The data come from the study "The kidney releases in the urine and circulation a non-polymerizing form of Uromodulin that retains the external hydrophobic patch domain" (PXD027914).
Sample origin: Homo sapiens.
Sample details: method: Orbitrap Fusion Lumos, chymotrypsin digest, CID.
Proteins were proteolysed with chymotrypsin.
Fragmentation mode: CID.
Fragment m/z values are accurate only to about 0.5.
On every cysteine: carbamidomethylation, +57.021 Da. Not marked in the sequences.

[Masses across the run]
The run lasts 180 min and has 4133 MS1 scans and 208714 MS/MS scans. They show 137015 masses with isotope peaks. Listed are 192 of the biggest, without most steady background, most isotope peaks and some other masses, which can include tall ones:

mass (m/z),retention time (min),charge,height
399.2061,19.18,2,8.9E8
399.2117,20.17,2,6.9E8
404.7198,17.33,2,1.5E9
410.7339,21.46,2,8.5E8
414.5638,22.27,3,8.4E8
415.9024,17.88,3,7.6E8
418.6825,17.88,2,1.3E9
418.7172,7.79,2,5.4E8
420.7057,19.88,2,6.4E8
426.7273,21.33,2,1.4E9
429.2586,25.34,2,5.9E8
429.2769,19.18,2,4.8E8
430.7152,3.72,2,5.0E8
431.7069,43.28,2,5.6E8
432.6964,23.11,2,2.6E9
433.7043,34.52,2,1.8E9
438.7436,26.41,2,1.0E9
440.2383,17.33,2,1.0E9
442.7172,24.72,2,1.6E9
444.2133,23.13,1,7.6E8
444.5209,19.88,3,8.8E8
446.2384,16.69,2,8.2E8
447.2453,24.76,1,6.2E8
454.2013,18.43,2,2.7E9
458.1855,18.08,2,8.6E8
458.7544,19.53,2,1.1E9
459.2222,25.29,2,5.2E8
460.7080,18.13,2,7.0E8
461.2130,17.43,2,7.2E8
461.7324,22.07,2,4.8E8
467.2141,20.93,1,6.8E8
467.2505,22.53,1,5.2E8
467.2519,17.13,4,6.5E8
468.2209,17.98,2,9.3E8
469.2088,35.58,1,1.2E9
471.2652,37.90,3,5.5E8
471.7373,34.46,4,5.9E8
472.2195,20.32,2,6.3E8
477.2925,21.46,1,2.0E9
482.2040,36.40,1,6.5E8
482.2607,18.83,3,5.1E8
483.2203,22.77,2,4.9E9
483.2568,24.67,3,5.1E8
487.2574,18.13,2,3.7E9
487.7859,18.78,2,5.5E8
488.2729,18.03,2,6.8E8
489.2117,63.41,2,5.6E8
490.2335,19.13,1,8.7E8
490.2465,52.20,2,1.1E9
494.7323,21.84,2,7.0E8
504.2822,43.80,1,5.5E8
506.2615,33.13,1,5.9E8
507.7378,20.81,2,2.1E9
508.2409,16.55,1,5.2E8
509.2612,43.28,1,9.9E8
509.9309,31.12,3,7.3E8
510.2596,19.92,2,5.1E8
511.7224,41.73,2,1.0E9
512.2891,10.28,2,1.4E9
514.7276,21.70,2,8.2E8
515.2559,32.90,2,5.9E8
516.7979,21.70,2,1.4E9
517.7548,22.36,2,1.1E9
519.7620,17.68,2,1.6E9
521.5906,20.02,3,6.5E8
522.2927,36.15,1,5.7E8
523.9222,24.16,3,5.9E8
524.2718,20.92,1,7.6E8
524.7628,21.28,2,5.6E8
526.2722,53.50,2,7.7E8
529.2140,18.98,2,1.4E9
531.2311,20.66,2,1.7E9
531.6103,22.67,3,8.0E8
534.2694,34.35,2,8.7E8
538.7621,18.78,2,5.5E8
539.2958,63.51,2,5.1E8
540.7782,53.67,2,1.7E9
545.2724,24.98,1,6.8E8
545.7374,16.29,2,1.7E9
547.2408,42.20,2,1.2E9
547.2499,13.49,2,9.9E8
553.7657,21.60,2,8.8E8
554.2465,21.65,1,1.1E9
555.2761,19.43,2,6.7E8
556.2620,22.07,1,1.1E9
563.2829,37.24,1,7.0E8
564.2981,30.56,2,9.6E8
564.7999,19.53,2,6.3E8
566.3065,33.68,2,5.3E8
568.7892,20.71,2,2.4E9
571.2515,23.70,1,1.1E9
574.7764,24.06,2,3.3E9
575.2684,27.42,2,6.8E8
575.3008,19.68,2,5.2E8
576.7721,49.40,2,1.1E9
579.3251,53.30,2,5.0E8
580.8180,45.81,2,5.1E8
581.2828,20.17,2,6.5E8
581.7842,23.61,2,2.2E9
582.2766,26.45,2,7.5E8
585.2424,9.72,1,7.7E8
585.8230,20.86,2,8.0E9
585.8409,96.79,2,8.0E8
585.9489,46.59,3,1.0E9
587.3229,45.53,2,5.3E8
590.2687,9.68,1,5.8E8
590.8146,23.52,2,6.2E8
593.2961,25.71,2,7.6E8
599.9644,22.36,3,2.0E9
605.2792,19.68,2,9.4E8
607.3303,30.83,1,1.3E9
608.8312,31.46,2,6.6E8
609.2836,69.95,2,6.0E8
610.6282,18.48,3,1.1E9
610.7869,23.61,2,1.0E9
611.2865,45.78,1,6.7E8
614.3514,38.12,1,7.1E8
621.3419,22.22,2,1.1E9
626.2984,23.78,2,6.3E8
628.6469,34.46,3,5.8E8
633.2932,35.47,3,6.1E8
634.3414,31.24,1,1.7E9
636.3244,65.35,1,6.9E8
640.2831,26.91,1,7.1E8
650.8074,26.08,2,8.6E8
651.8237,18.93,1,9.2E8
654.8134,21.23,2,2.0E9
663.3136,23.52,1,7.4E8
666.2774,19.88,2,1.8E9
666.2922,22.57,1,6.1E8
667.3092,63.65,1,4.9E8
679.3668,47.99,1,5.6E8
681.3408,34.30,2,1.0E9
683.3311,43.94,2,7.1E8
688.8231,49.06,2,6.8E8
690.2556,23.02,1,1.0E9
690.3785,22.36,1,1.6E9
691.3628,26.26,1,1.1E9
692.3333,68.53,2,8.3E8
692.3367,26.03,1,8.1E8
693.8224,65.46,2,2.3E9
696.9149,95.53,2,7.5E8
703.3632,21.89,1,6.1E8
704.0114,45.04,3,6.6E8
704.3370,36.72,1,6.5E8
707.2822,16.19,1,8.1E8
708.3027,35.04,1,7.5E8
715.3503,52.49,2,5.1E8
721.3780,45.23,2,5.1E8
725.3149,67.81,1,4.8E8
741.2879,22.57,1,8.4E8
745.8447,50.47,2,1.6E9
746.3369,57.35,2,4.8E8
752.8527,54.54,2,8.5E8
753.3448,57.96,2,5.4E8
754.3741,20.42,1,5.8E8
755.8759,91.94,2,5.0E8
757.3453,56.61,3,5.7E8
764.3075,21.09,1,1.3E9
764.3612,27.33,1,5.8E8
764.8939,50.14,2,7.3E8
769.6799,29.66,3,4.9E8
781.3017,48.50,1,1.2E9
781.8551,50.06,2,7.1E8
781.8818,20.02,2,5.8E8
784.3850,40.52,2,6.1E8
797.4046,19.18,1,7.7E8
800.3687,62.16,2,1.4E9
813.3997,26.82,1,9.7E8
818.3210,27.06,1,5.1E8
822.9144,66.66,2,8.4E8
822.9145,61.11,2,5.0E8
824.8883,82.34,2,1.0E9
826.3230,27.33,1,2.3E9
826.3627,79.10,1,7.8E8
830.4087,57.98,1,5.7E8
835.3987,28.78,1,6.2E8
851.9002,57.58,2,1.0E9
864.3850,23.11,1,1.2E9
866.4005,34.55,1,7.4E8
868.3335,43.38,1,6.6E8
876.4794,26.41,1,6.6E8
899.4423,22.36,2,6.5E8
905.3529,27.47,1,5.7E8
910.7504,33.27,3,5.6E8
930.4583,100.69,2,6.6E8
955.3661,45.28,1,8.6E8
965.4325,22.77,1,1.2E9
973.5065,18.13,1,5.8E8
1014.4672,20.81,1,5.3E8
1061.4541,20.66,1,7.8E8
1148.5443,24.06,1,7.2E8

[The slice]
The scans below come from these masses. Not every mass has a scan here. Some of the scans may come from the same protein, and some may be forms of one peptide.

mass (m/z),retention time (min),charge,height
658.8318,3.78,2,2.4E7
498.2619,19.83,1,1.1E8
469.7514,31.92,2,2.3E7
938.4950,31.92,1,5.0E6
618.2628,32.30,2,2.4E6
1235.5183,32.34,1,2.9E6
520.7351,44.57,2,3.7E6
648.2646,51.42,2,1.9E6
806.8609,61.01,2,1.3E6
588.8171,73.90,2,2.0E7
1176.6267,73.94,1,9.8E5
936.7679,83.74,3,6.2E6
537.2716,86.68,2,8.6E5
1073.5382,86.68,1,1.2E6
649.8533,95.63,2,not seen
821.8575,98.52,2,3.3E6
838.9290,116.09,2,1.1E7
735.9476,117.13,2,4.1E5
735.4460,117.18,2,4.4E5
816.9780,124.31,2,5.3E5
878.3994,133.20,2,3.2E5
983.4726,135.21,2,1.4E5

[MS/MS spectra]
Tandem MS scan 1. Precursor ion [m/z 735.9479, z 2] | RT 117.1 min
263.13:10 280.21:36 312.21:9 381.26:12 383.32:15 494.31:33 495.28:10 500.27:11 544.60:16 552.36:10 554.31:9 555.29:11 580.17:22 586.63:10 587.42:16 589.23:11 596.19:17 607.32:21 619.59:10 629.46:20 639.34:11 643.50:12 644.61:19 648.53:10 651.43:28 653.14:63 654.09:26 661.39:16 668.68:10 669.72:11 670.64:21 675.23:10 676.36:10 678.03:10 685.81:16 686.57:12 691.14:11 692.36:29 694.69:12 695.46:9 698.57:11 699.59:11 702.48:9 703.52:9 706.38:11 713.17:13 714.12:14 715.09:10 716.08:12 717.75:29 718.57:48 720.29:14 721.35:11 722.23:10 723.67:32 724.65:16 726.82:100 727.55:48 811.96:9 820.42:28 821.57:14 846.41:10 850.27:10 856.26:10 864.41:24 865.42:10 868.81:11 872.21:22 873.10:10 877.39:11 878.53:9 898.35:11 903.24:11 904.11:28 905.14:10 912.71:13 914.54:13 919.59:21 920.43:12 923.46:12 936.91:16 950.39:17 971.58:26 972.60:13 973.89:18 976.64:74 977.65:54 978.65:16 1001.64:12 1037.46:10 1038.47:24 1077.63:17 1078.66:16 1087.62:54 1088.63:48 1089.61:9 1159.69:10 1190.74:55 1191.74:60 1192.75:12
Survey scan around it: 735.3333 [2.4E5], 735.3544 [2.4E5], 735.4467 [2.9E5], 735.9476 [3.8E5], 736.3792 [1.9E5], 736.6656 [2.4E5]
Match: VLVAPAGRLVTINF via the M+1 peak
Match confidence: 99%
Not ruled out: -
Annotation: prec-H2O 2+ 726.82 | b10 976.64 | b13 2+ 653.14 | b12 1190.74 | y10 1087.62 | b10 iso1 977.65 | y2 280.21 | y4 494.31 | y8 919.59 | b11 1077.63 | b4 383.32 | y8 iso1 920.43 | y6 706.38 | y2-NH3 263.13 | y4 iso1 495.28 | b3 312.21

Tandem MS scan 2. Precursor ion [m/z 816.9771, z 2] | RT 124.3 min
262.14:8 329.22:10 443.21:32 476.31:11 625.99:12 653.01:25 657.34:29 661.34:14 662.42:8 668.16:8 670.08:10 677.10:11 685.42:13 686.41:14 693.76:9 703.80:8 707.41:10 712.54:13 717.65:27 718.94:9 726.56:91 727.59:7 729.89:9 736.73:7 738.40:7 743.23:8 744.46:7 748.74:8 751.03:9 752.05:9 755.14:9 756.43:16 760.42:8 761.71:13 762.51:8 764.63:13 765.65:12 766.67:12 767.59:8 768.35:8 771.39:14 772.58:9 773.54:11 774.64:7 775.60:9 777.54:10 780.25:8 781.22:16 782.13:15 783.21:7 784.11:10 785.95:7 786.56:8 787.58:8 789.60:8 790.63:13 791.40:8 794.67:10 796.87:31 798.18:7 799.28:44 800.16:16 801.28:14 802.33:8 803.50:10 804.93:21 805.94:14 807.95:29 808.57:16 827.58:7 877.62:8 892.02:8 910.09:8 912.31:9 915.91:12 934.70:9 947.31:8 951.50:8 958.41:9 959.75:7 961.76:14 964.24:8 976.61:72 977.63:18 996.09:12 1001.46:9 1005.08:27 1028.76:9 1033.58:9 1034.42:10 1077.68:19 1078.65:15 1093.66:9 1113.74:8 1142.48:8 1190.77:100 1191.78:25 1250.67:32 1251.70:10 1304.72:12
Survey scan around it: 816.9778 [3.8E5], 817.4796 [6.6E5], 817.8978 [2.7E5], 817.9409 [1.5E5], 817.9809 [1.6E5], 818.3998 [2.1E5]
Match: VLVAPAGRLVTINFY
Match confidence: 98%
Not ruled out: -
Annotation: b12 1190.77 | b14 2+ 726.56 | b10 976.61 | y3 443.21 | y11 1250.67 | y5 657.34 | prec-H2O 2+ 807.95 | b12 iso1 1191.78 | b11 1077.68 | b10 iso1 977.63 | y6 756.43 | b11 iso1 1078.65 | y12 2+ 661.34 | b8 764.63 | b13 or y12-NH3 1304.72 | y11 2+ 625.99 | y2 329.22 | y11 iso1 1251.70 | b9 877.62 | y6-H2O 738.40 | b10-NH3 959.75

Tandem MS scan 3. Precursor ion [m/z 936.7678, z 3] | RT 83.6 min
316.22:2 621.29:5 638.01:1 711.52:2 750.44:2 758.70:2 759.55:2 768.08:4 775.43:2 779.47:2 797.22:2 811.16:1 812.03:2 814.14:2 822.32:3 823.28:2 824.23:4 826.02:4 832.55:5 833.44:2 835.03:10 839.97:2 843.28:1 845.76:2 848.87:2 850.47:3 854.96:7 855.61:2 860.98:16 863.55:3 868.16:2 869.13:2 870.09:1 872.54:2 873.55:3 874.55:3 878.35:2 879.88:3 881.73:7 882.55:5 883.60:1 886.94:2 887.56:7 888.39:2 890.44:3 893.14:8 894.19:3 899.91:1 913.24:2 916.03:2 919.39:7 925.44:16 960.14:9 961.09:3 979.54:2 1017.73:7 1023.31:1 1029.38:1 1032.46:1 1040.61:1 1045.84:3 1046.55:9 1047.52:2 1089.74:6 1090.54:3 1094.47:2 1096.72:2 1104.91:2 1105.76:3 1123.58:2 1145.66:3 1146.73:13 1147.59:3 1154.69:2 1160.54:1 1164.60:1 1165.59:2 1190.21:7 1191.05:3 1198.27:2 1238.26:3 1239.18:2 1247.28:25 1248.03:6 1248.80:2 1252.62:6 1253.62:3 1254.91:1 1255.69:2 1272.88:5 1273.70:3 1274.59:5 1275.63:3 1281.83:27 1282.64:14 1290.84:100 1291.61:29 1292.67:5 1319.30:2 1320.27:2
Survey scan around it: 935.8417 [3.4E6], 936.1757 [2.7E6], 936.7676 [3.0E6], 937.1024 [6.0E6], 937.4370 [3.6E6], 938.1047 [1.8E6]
Match: GIENSVECRNDFLEVRN(+0.98)GSNSNSPL
Match confidence: 95%
Not ruled out: -
Annotation: b23 2+ 1290.84 | b23-H2O 2+ 1281.83 | b22 2+ 1247.28 | b23 3+ 860.98 | b20 2+ 1146.73 | b16 2+ 960.14 | y10 1046.55 | b19 2+ 1089.74 | b14 2+ 832.55 | y9 890.44 | y3 316.22 | y20 2+ 1154.69 | y10 iso1 1047.52

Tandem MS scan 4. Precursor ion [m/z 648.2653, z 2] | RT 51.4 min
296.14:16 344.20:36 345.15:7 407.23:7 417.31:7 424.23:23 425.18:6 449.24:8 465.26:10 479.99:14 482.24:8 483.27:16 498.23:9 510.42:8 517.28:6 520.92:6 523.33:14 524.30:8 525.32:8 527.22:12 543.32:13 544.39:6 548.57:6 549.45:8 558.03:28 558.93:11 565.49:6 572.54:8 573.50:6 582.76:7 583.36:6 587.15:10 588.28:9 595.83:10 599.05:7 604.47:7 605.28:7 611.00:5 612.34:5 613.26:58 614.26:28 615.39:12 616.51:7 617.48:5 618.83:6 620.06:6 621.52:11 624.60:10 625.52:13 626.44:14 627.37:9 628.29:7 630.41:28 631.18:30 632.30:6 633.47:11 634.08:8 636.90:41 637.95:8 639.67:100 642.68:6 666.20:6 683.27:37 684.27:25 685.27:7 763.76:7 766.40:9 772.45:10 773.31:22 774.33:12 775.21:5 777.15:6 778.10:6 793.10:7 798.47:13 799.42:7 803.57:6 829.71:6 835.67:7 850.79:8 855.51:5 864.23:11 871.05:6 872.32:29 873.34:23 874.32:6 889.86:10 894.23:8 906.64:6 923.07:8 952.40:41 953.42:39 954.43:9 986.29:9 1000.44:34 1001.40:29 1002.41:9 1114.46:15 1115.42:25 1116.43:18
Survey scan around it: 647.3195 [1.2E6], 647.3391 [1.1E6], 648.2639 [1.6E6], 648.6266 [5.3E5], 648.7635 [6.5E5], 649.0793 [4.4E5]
Match: IDDPGDCVQNY
Match confidence: 99%
Not ruled out: -
Annotation: prec-H2O 2+ 639.67 | b6 613.26 | y8 952.40 | y5 683.27 | b3 344.20 | b9 1000.44 | b8 872.32 | b6 iso1 614.26 | y3 424.23 | b7 773.31 | y2 296.14 | b10 1114.46 | y4 523.33 | y6 798.47 | b7 iso1 774.33 | b5 498.23 | y3-NH3 407.23 | y6 iso1 799.42 | y3 iso1 425.18 | y5-NH3 666.20

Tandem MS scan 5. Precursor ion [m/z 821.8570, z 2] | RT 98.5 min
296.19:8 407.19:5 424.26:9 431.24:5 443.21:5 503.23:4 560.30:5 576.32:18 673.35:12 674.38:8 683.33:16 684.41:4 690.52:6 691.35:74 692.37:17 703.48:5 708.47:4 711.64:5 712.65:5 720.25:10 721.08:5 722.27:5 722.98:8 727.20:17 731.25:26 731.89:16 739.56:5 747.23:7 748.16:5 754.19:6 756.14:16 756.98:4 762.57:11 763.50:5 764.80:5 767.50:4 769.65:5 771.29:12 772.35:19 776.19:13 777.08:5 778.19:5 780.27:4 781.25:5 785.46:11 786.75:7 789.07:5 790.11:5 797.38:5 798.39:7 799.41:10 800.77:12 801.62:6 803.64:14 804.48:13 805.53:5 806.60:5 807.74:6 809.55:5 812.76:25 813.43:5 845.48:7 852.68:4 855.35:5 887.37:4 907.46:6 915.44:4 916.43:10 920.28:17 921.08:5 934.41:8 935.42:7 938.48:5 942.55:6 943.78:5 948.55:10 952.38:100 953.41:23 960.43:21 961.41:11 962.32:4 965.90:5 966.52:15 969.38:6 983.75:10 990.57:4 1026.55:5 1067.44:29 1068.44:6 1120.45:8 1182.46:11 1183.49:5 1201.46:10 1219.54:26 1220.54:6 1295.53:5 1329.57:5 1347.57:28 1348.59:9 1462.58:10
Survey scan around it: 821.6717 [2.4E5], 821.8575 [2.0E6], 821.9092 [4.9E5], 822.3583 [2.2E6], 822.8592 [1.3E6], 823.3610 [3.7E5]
Compared with scan 4, this peptide measures about 347.18 Da heavier. Shared peaks include that scan's y2, y3, y5, y6 and y8. Moved by the same mass: scan 4's b3 to 691.35 (b6 here), b5 to 845.48 (b8 here), b6 to 960.43 (b9 here), b7 to 1120.45 (b10 here), b8 to 1219.54 (b11 here).
Match: FISIDDPGDCVQNY
Match confidence: 99%
Not ruled out: -
Annotation: y8 952.38 | b6 691.35 | y9 1067.44 | b12 1347.57 | b11 1219.54 | prec-H2O 2+ 812.76 | y8 iso1 953.41 | b9 960.43 | b5 576.32 | b6 iso1 692.37 | y5 683.33 | b6-H2O 673.35 | y10 1182.46 | b9 iso1 961.41 | b11-H2O 1201.46 | b12 iso1 1348.59 | y3 424.26 | y2 296.19 | b10 1120.45 | y8-H2O 934.41 | b8 845.48 | y6 798.39 | y9 iso1 1068.44 | b11 iso1 1220.54 | y6-NH3 781.25 | y7 855.35 | b4-H2O 443.21 | b12-H2O 1329.57 | y3-NH3 407.19 | y10 iso1 1183.49 | y11 1295.53 | y6-H2O 780.27 | y5 iso1 684.41

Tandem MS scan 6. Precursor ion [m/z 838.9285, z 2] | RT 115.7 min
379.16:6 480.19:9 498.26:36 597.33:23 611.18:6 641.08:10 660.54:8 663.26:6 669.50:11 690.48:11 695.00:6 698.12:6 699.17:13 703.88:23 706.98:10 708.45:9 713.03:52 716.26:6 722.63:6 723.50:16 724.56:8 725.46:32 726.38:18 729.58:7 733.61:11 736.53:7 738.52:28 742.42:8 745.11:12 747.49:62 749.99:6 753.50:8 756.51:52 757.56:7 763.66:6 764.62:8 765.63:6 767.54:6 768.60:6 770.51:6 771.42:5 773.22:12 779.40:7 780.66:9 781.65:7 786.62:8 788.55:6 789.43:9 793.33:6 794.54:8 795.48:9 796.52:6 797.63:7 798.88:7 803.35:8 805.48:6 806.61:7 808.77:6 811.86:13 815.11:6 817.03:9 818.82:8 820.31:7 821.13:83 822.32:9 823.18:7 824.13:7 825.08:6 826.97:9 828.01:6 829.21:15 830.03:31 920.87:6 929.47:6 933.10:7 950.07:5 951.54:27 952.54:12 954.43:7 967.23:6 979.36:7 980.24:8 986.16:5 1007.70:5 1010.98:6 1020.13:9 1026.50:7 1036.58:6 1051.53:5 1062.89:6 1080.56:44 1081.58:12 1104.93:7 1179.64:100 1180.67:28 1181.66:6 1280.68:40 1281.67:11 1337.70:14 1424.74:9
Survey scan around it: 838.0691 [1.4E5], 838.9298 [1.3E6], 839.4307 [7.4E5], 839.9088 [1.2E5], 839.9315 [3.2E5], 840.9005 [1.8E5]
Match: GGLPRLEDLEVTGSSF
Match confidence: 99%
Not ruled out: -
Annotation: b11 1179.64 | b15 2+ 756.51 | b14 2+ 713.03 | b10 1080.56 | b12 1280.68 | y5 498.26 | y13 2+ 725.46 | prec-H2O 2+ 830.03 | b11 iso1 1180.67 | b9 951.54 | y6 597.33 | y7 726.38 | b7 723.50 | b13 1337.70 | b9 iso1 952.54 | b10 iso1 1081.58 | b13 2+ 669.50 | b12 iso1 1281.67 | b12 2+ 641.08 | b14 1424.74 | y5-H2O 480.19 | b7 iso1 724.56 | y9 954.43 | y4-H2O 379.16

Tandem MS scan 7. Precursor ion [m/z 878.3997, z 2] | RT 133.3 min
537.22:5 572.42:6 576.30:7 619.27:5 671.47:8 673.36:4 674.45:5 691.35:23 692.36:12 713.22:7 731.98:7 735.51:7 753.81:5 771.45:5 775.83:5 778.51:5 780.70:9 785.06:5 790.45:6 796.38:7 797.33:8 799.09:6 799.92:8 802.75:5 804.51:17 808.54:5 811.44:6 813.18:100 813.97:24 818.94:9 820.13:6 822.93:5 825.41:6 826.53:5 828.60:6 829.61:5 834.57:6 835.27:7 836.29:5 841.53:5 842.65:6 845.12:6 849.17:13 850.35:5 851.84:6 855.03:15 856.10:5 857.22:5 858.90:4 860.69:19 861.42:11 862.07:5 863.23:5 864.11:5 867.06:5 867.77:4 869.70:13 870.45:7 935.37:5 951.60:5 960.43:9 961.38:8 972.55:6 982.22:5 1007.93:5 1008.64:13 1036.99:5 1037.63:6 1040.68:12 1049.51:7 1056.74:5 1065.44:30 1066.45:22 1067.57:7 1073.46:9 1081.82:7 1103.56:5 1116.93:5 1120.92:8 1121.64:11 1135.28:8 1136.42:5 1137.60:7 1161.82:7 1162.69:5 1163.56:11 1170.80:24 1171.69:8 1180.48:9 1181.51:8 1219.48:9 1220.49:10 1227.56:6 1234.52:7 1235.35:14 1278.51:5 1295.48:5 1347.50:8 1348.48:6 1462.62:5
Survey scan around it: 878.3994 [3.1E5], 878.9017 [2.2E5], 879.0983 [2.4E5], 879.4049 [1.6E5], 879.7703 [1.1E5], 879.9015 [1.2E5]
Against scan 5, this peptide measures about 113.09 Da heavier. Shared peaks include scan 5's b5, b6, b9, b11 and b12. Moved by the same mass: scan 5's y3 to 537.22 (y4 here), y5 to 796.38 (y6 here), y8 to 1065.44 (y9 here), y9 to 1180.48 (y10 here), y10 to 1295.48 (y11 here).
Match: FISIDDPGDCVQNYL
Match confidence: 90%
Not ruled out: -
Annotation: y9 1065.44 | b6 691.35 | y9 iso1 1066.45 | prec-H2O 2+ 869.70 | b6 iso1 692.36 | b9 960.43 | b11 1219.48 | y10 1180.48 | b12 1347.50 | y10 iso1 1181.51 | b5 576.30 | y6 796.38 | b12 iso1 1348.48 | y4 537.22 | y11-NH3 1278.51 | y5-NH3 619.27 | y11 1295.48 | b6-H2O 673.36

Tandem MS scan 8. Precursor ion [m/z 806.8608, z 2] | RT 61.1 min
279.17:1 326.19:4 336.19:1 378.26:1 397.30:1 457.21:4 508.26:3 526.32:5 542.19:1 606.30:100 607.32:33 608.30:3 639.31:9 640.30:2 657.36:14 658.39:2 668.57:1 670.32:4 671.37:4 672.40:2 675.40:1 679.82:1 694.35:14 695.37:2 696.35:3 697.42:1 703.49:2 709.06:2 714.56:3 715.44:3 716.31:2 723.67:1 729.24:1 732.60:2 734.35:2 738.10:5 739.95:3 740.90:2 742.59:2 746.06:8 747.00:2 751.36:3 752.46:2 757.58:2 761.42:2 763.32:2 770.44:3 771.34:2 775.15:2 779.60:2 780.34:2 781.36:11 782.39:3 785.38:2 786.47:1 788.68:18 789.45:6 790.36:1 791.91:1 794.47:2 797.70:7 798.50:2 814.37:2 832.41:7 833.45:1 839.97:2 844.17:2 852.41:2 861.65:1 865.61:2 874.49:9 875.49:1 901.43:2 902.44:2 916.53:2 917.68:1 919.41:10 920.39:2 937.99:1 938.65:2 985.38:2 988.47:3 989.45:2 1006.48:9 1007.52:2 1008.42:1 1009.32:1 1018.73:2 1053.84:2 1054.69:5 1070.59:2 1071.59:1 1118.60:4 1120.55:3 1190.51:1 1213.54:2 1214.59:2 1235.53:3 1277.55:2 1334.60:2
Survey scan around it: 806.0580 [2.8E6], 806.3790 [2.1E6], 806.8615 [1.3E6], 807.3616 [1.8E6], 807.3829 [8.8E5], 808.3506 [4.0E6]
Match: TLYDGPNASSPSSGPY
Match confidence: 99%
Not ruled out: -
Annotation: y6 607.32 | y7 694.35 | y8 781.36 | b9 919.41 | b10 1006.48 | b8 832.41 | b10-H2O 988.47 | y13 1235.53 | y6 iso1 608.30 | y8 iso1 782.39 | y12 1120.55 | b9-H2O 901.43 | b9 iso1 920.39 | b13 1277.55 | b10 iso1 1007.52 | y9 852.41 | y7 iso1 695.37 | b7 761.42 | b14 1334.60 | b8 iso1 833.45

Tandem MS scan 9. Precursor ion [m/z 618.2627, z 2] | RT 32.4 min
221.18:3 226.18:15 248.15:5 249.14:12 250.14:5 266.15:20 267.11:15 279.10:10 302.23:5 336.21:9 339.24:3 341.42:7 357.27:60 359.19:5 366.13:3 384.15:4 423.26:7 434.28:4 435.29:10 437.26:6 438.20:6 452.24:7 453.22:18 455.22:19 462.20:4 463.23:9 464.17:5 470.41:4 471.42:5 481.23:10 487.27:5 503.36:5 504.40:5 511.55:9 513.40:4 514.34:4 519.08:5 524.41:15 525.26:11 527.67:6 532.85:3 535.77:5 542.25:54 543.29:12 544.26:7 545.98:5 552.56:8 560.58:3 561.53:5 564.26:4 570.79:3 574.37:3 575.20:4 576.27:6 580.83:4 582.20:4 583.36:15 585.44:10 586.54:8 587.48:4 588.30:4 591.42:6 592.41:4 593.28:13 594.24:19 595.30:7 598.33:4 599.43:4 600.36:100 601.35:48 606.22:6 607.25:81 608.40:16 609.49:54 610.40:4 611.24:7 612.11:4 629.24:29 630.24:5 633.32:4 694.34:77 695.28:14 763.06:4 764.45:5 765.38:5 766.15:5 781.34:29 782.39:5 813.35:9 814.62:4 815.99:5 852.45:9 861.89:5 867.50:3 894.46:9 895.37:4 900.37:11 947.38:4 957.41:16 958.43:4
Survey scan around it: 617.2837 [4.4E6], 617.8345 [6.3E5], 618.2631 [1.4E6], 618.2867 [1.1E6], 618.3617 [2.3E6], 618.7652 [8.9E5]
Relative to scan 8, this peptide measures about 377.20 Da lighter. Recurring here: that scan's y6, y7, y8 and y9. Moved by the same mass: scan 8's b7 to 384.15 (b4 here), b8 to 455.22 (b5 here), b9 to 542.25 (b6 here), b10 to 629.24 (b7 here), b13 to 900.37 (b10 here).
Match: DGPNASSPSSGPY
Match confidence: 99%
Not ruled out: -
Annotation: y6 607.25 | y7 694.34 | b6 542.25 | prec-H2O 2+ 609.49 | y8 781.34 | b7 629.24 | b5 455.22 | b11 957.41 | y6 iso1 608.40 | y7 iso1 695.28 | b6 iso1 543.29 | b10 900.37 | y2 279.10 | y9 852.45 | b9 813.35 | y3 336.21 | y4 423.26 | b7-H2O 611.24 | b5-H2O 437.26 | b7 iso1 630.24 | y8 iso1 782.39 | b11 iso1 958.43 | b7-H2O iso1 612.11 | b4 384.15 | b4-H2O 366.13

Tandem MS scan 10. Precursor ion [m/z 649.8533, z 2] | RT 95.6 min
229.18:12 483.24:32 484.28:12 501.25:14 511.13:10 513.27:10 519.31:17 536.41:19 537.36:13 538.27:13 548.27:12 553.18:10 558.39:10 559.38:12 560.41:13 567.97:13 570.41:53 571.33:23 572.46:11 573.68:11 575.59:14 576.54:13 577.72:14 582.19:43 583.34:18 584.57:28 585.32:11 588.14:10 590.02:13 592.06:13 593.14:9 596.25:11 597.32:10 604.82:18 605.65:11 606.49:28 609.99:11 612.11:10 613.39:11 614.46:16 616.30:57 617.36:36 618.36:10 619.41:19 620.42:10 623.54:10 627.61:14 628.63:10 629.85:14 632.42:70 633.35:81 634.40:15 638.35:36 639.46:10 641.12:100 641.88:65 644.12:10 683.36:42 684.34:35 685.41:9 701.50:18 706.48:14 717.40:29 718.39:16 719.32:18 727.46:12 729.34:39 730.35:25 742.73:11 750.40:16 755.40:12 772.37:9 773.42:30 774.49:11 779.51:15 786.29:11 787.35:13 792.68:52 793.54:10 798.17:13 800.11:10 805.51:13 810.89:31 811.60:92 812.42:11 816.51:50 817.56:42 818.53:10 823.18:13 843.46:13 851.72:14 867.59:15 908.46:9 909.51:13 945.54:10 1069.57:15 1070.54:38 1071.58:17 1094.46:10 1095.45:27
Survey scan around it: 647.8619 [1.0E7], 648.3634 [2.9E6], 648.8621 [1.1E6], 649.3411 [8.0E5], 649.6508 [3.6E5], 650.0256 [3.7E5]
Match: TKNIIFVETSF
Match confidence: 90%
Not ruled out: -
Annotation: prec-H2O 2+ 641.12 | b5 570.41 | b7 816.51 | y5 582.19 | y6 729.34 | y4 483.24 | b6 717.40 | b5 iso1 571.33 | y5 iso1 583.34 | b6 iso1 718.39 | y9 1069.57 | y4 iso1 484.28 | b8 945.54

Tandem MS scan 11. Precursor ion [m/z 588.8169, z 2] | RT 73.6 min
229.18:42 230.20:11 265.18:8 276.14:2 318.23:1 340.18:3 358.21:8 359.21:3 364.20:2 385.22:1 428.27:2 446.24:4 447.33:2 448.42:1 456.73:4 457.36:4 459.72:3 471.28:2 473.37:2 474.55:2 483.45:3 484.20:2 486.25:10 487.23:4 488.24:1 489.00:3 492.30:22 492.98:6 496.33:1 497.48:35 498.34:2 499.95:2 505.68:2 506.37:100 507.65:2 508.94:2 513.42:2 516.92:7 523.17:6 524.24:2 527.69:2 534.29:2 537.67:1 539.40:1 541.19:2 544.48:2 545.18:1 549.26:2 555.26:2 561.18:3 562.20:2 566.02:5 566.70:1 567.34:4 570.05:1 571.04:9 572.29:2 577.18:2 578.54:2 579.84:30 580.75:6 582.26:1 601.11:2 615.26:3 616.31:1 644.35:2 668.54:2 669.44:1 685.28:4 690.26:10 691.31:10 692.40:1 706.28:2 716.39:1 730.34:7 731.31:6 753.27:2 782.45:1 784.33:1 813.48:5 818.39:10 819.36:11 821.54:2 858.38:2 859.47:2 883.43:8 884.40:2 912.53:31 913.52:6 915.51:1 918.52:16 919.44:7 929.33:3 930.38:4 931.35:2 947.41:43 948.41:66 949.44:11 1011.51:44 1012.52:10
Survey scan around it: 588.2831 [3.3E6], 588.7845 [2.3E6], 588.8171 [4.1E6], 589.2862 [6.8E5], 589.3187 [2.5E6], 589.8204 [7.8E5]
Match: GSNPN(+0.98)LTKVVF
Match confidence: 95%
Not ruled out: -
Annotation: b10 2+ 506.37 | b10 1011.51 | b9 912.53 | prec-H2O 2+ 579.84 | y4 492.30 | y8 918.52 | b10 iso1 1012.52 | y2 265.18 | y9 2+ 516.92 | y8 iso1 919.44 | b9 iso1 913.52 | b8 813.48 | b7 685.28 | y8 2+ 459.72 | b5 471.28

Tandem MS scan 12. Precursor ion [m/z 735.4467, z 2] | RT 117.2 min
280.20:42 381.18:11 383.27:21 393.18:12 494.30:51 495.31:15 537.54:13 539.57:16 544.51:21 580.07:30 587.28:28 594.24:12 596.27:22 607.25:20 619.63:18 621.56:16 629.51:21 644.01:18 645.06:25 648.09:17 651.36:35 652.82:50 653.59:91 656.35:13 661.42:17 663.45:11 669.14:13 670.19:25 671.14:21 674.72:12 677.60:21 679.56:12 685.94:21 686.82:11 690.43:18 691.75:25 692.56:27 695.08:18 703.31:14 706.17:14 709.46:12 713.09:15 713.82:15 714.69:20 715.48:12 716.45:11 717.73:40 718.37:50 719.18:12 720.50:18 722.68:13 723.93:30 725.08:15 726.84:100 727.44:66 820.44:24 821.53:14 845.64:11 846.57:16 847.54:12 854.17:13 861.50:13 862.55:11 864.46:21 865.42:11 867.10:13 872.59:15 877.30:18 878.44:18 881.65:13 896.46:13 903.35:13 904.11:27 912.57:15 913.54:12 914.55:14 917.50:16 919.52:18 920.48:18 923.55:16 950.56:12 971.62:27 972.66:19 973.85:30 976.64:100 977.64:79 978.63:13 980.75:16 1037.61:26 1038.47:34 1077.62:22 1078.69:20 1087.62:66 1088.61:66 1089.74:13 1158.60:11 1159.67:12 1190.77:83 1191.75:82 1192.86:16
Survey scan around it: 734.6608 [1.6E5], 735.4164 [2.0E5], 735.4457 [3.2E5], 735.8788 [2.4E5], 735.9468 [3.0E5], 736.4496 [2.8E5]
Against scan 2, this peptide measures about 163.06 Da lighter. Shared peaks include that scan's b10, b11 and b12. Shifted by that mass, divided by the ion's charge: that scan's y3 to 280.20 (y2 here), y5 to 494.30 (y4 here), y11 to 1087.62 (y10 here), y11 2+ to 544.51 (y10 2+ here).
Match: VLVAPAGRLVTINF
Match confidence: 99%
Not ruled out: -
Annotation: b10 976.64 | prec-H2O 2+ 726.84 | b12 1190.77 | b10 iso1 977.64 | y10 1087.62 | y4 494.30 | y2 280.20 | b11 1077.62 | y10 2+ 544.51 | b4 383.27 | y12 2+ 629.51 | y13 2+ 685.94 | y8 919.52 | y4 iso1 495.31 | y3 393.18 | y7 862.55 | y11 1158.60

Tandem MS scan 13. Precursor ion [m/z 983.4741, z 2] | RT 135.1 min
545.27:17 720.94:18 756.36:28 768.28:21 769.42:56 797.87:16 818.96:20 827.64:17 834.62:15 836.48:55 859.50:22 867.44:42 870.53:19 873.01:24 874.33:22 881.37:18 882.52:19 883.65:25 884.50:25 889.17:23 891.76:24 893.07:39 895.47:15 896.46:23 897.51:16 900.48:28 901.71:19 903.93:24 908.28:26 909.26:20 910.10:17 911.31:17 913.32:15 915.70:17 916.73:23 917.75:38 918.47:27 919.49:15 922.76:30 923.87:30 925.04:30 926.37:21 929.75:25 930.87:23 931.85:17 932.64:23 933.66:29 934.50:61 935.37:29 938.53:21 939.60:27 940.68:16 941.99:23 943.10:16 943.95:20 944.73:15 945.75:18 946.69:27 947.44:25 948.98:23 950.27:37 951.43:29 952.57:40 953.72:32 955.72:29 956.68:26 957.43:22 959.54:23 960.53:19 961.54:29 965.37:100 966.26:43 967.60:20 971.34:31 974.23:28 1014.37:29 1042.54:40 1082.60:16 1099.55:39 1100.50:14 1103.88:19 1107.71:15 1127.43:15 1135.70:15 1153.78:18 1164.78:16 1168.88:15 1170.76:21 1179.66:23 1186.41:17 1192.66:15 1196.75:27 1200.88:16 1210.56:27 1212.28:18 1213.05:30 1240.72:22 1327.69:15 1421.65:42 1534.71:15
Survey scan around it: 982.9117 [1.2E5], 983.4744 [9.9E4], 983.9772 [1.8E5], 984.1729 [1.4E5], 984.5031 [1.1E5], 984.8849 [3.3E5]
Match: CGTLLPNPVFSQNNELY
Match confidence: 90%
Not ruled out: -
Annotation: b9-H2O 934.50 | y12 1421.65 | y7 867.44 | b9 952.57 | b10 1099.55 | b9-H2O iso1 935.37 | y8 1014.37 | b7 756.36 | y10 1210.56 | b5 545.27 | b10-NH3 1082.60 | y13 1534.71 | b10 iso1 1100.50

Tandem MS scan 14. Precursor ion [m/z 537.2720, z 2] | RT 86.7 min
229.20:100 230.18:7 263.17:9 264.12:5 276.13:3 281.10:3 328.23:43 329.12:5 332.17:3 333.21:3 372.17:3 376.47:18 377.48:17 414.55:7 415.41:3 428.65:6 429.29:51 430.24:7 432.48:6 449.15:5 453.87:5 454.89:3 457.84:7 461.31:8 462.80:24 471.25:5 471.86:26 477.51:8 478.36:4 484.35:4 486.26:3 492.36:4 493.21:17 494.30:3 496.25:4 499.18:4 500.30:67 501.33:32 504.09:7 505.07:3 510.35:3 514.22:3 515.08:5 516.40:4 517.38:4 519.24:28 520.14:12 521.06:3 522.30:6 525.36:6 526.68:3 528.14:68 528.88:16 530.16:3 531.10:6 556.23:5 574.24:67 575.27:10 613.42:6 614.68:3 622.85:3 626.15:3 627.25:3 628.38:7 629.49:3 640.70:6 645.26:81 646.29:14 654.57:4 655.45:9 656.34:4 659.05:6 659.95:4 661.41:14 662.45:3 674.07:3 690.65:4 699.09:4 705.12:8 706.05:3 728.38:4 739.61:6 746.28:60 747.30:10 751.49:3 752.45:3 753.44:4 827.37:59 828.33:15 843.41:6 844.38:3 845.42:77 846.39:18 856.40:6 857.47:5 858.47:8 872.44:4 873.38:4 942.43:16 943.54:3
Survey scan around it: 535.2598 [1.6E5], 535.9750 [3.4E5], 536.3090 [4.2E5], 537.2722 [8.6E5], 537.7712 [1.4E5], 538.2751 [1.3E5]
Match: SDEELATVPL
Match confidence: 99%
Not ruled out: -
Annotation: y2 229.20 | b6 645.26 | b8 845.42 | prec-H2O 2+ 528.14 | b5 574.24 | y5 500.30 | b7 746.28 | b8-H2O 827.37 | y4 429.29 | y3 328.23 | b8 iso1 846.39 | b9 942.43 | b8-H2O iso1 828.33 | b6 iso1 646.29 | b5 iso1 575.27 | b7 iso1 747.30 | y4 iso1 430.24 | y6 613.42 | b5-H2O 556.23 | b7-H2O 728.38 | b6-H2O 627.25 | b3 332.17 | b9 iso1 943.54

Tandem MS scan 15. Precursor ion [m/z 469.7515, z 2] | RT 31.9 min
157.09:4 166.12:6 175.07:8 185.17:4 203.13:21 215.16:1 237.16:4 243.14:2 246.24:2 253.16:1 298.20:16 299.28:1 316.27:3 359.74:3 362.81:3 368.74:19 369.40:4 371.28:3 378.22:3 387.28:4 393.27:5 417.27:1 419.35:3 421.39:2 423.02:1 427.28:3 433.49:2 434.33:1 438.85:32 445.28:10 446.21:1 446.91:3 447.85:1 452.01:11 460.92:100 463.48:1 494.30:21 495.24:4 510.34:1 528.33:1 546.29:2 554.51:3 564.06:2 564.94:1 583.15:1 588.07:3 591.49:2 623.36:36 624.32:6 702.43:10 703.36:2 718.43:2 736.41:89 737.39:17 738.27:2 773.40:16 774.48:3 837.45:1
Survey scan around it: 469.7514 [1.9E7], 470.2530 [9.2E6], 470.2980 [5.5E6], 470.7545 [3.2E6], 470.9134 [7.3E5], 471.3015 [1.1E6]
Match: TTLETRAF
Match confidence: 99%
Not ruled out: -
Annotation: prec-H2O 2+ 460.92 | y6 736.41 | y5 623.36 | y4 494.30 | b2 203.13 | y6 2+ 368.74 | y6 iso1 737.39 | b7 773.40 | b3-H2O 298.20 | b6 702.43 | b4 445.28 | a2 175.07 | y5 iso1 624.32 | y1 166.12 | y3 393.27 | y2 237.16 | b2-H2O 185.17 | y4 iso1 495.24 | y7 2+ 419.35 | b7 iso1 774.48 | b4-H2O 427.28 | b3 316.27 | b6 iso1 703.36 | b4 iso1 446.21

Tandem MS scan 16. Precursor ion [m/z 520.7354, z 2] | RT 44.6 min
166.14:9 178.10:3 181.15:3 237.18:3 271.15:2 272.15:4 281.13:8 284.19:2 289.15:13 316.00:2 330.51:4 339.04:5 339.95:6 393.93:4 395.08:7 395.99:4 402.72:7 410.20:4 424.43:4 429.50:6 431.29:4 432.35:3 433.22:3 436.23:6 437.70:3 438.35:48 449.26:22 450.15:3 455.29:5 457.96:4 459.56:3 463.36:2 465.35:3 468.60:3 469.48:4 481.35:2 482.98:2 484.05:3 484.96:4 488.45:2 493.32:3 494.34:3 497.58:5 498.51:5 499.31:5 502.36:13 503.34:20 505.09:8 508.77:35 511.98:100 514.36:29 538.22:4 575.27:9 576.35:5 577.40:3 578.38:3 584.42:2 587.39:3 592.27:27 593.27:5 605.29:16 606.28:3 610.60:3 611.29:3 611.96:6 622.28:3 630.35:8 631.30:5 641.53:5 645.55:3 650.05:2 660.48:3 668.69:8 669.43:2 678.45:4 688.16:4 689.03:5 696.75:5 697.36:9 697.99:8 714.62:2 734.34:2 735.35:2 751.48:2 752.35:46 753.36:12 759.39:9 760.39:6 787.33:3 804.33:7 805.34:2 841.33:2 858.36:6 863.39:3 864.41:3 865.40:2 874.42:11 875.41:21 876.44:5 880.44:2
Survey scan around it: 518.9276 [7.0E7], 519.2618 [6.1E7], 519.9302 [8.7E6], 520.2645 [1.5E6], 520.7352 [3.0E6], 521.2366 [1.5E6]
Match: CQFRPDAF
Match confidence: 99%
Not ruled out: -
Annotation: prec-H2O 2+ 511.98 | b7 2+ 438.35 | y6 752.35 | b4 592.27 | y4 449.26 | b7 875.41 | y5 605.29 | b2 289.15 | y6 iso1 753.36 | b4-NH3 575.27 | y1 166.14 | b6 804.33 | b7-NH3 858.36 | b3 436.23 | b7 iso1 876.44 | b4-NH3 iso1 576.35 | b4 iso1 593.27 | b2-NH3 272.15 | y5 iso1 606.28 | y4 iso1 450.15 | y2 237.18 | y7-NH3 863.39 | b6-NH3 787.33 | b2-H2O 271.15 | y6-H2O 734.34 | b6 iso1 805.34 | y7 880.44

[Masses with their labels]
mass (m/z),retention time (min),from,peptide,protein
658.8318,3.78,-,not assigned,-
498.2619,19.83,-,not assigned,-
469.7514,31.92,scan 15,TTLETRAF,CPN2
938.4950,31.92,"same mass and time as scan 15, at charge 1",TTLETRAF,CPN2
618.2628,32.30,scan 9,DGPNASSPSSGPY,CUBN
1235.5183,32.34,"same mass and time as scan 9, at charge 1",DGPNASSPSSGPY,CUBN
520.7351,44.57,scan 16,CQFRPDAF,CPN2
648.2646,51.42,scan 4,IDDPGDCVQNY,CUBN
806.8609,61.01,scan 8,TLYDGPNASSPSSGPY,CUBN
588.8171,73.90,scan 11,GSNPN(+0.98)LTKVVF,CPN2
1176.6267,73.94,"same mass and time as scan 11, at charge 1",GSNPN(+0.98)LTKVVF,CPN2
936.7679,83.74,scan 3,GIENSVECRNDFLEVRN(+0.98)GSNSNSPL,CUBN
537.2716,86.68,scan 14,SDEELATVPL,CPN2
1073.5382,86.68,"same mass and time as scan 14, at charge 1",SDEELATVPL,CPN2
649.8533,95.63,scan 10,TKNIIFVETSF,CPN2
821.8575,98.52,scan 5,FISIDDPGDCVQNY,CUBN
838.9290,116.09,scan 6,GGLPRLEDLEVTGSSF,CPN2
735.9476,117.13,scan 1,VLVAPAGRLVTINF via the M+1 peak,CUBN
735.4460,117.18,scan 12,VLVAPAGRLVTINF,CUBN
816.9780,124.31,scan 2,VLVAPAGRLVTINFY,CUBN
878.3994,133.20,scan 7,FISIDDPGDCVQNYL,CUBN
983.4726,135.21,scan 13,CGTLLPNPVFSQNNELY,CUBN

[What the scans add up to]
- Scans 1, 2, 3, 4, 5, 7, 8, 9, 12 and 13: 9 peptides of Cubilin (CUBN, O60494). These scans cover residues 3441-3465, 3470-3486 and 3540-3585 of its 3623 residues.
- Scans 6, 10, 11, 14, 15 and 16: 6 peptides of Carboxypeptidase N subunit 2 (CPN2, P22792). These scans cover residues 36-45, 51-80 and 86-109 of its 545 residues.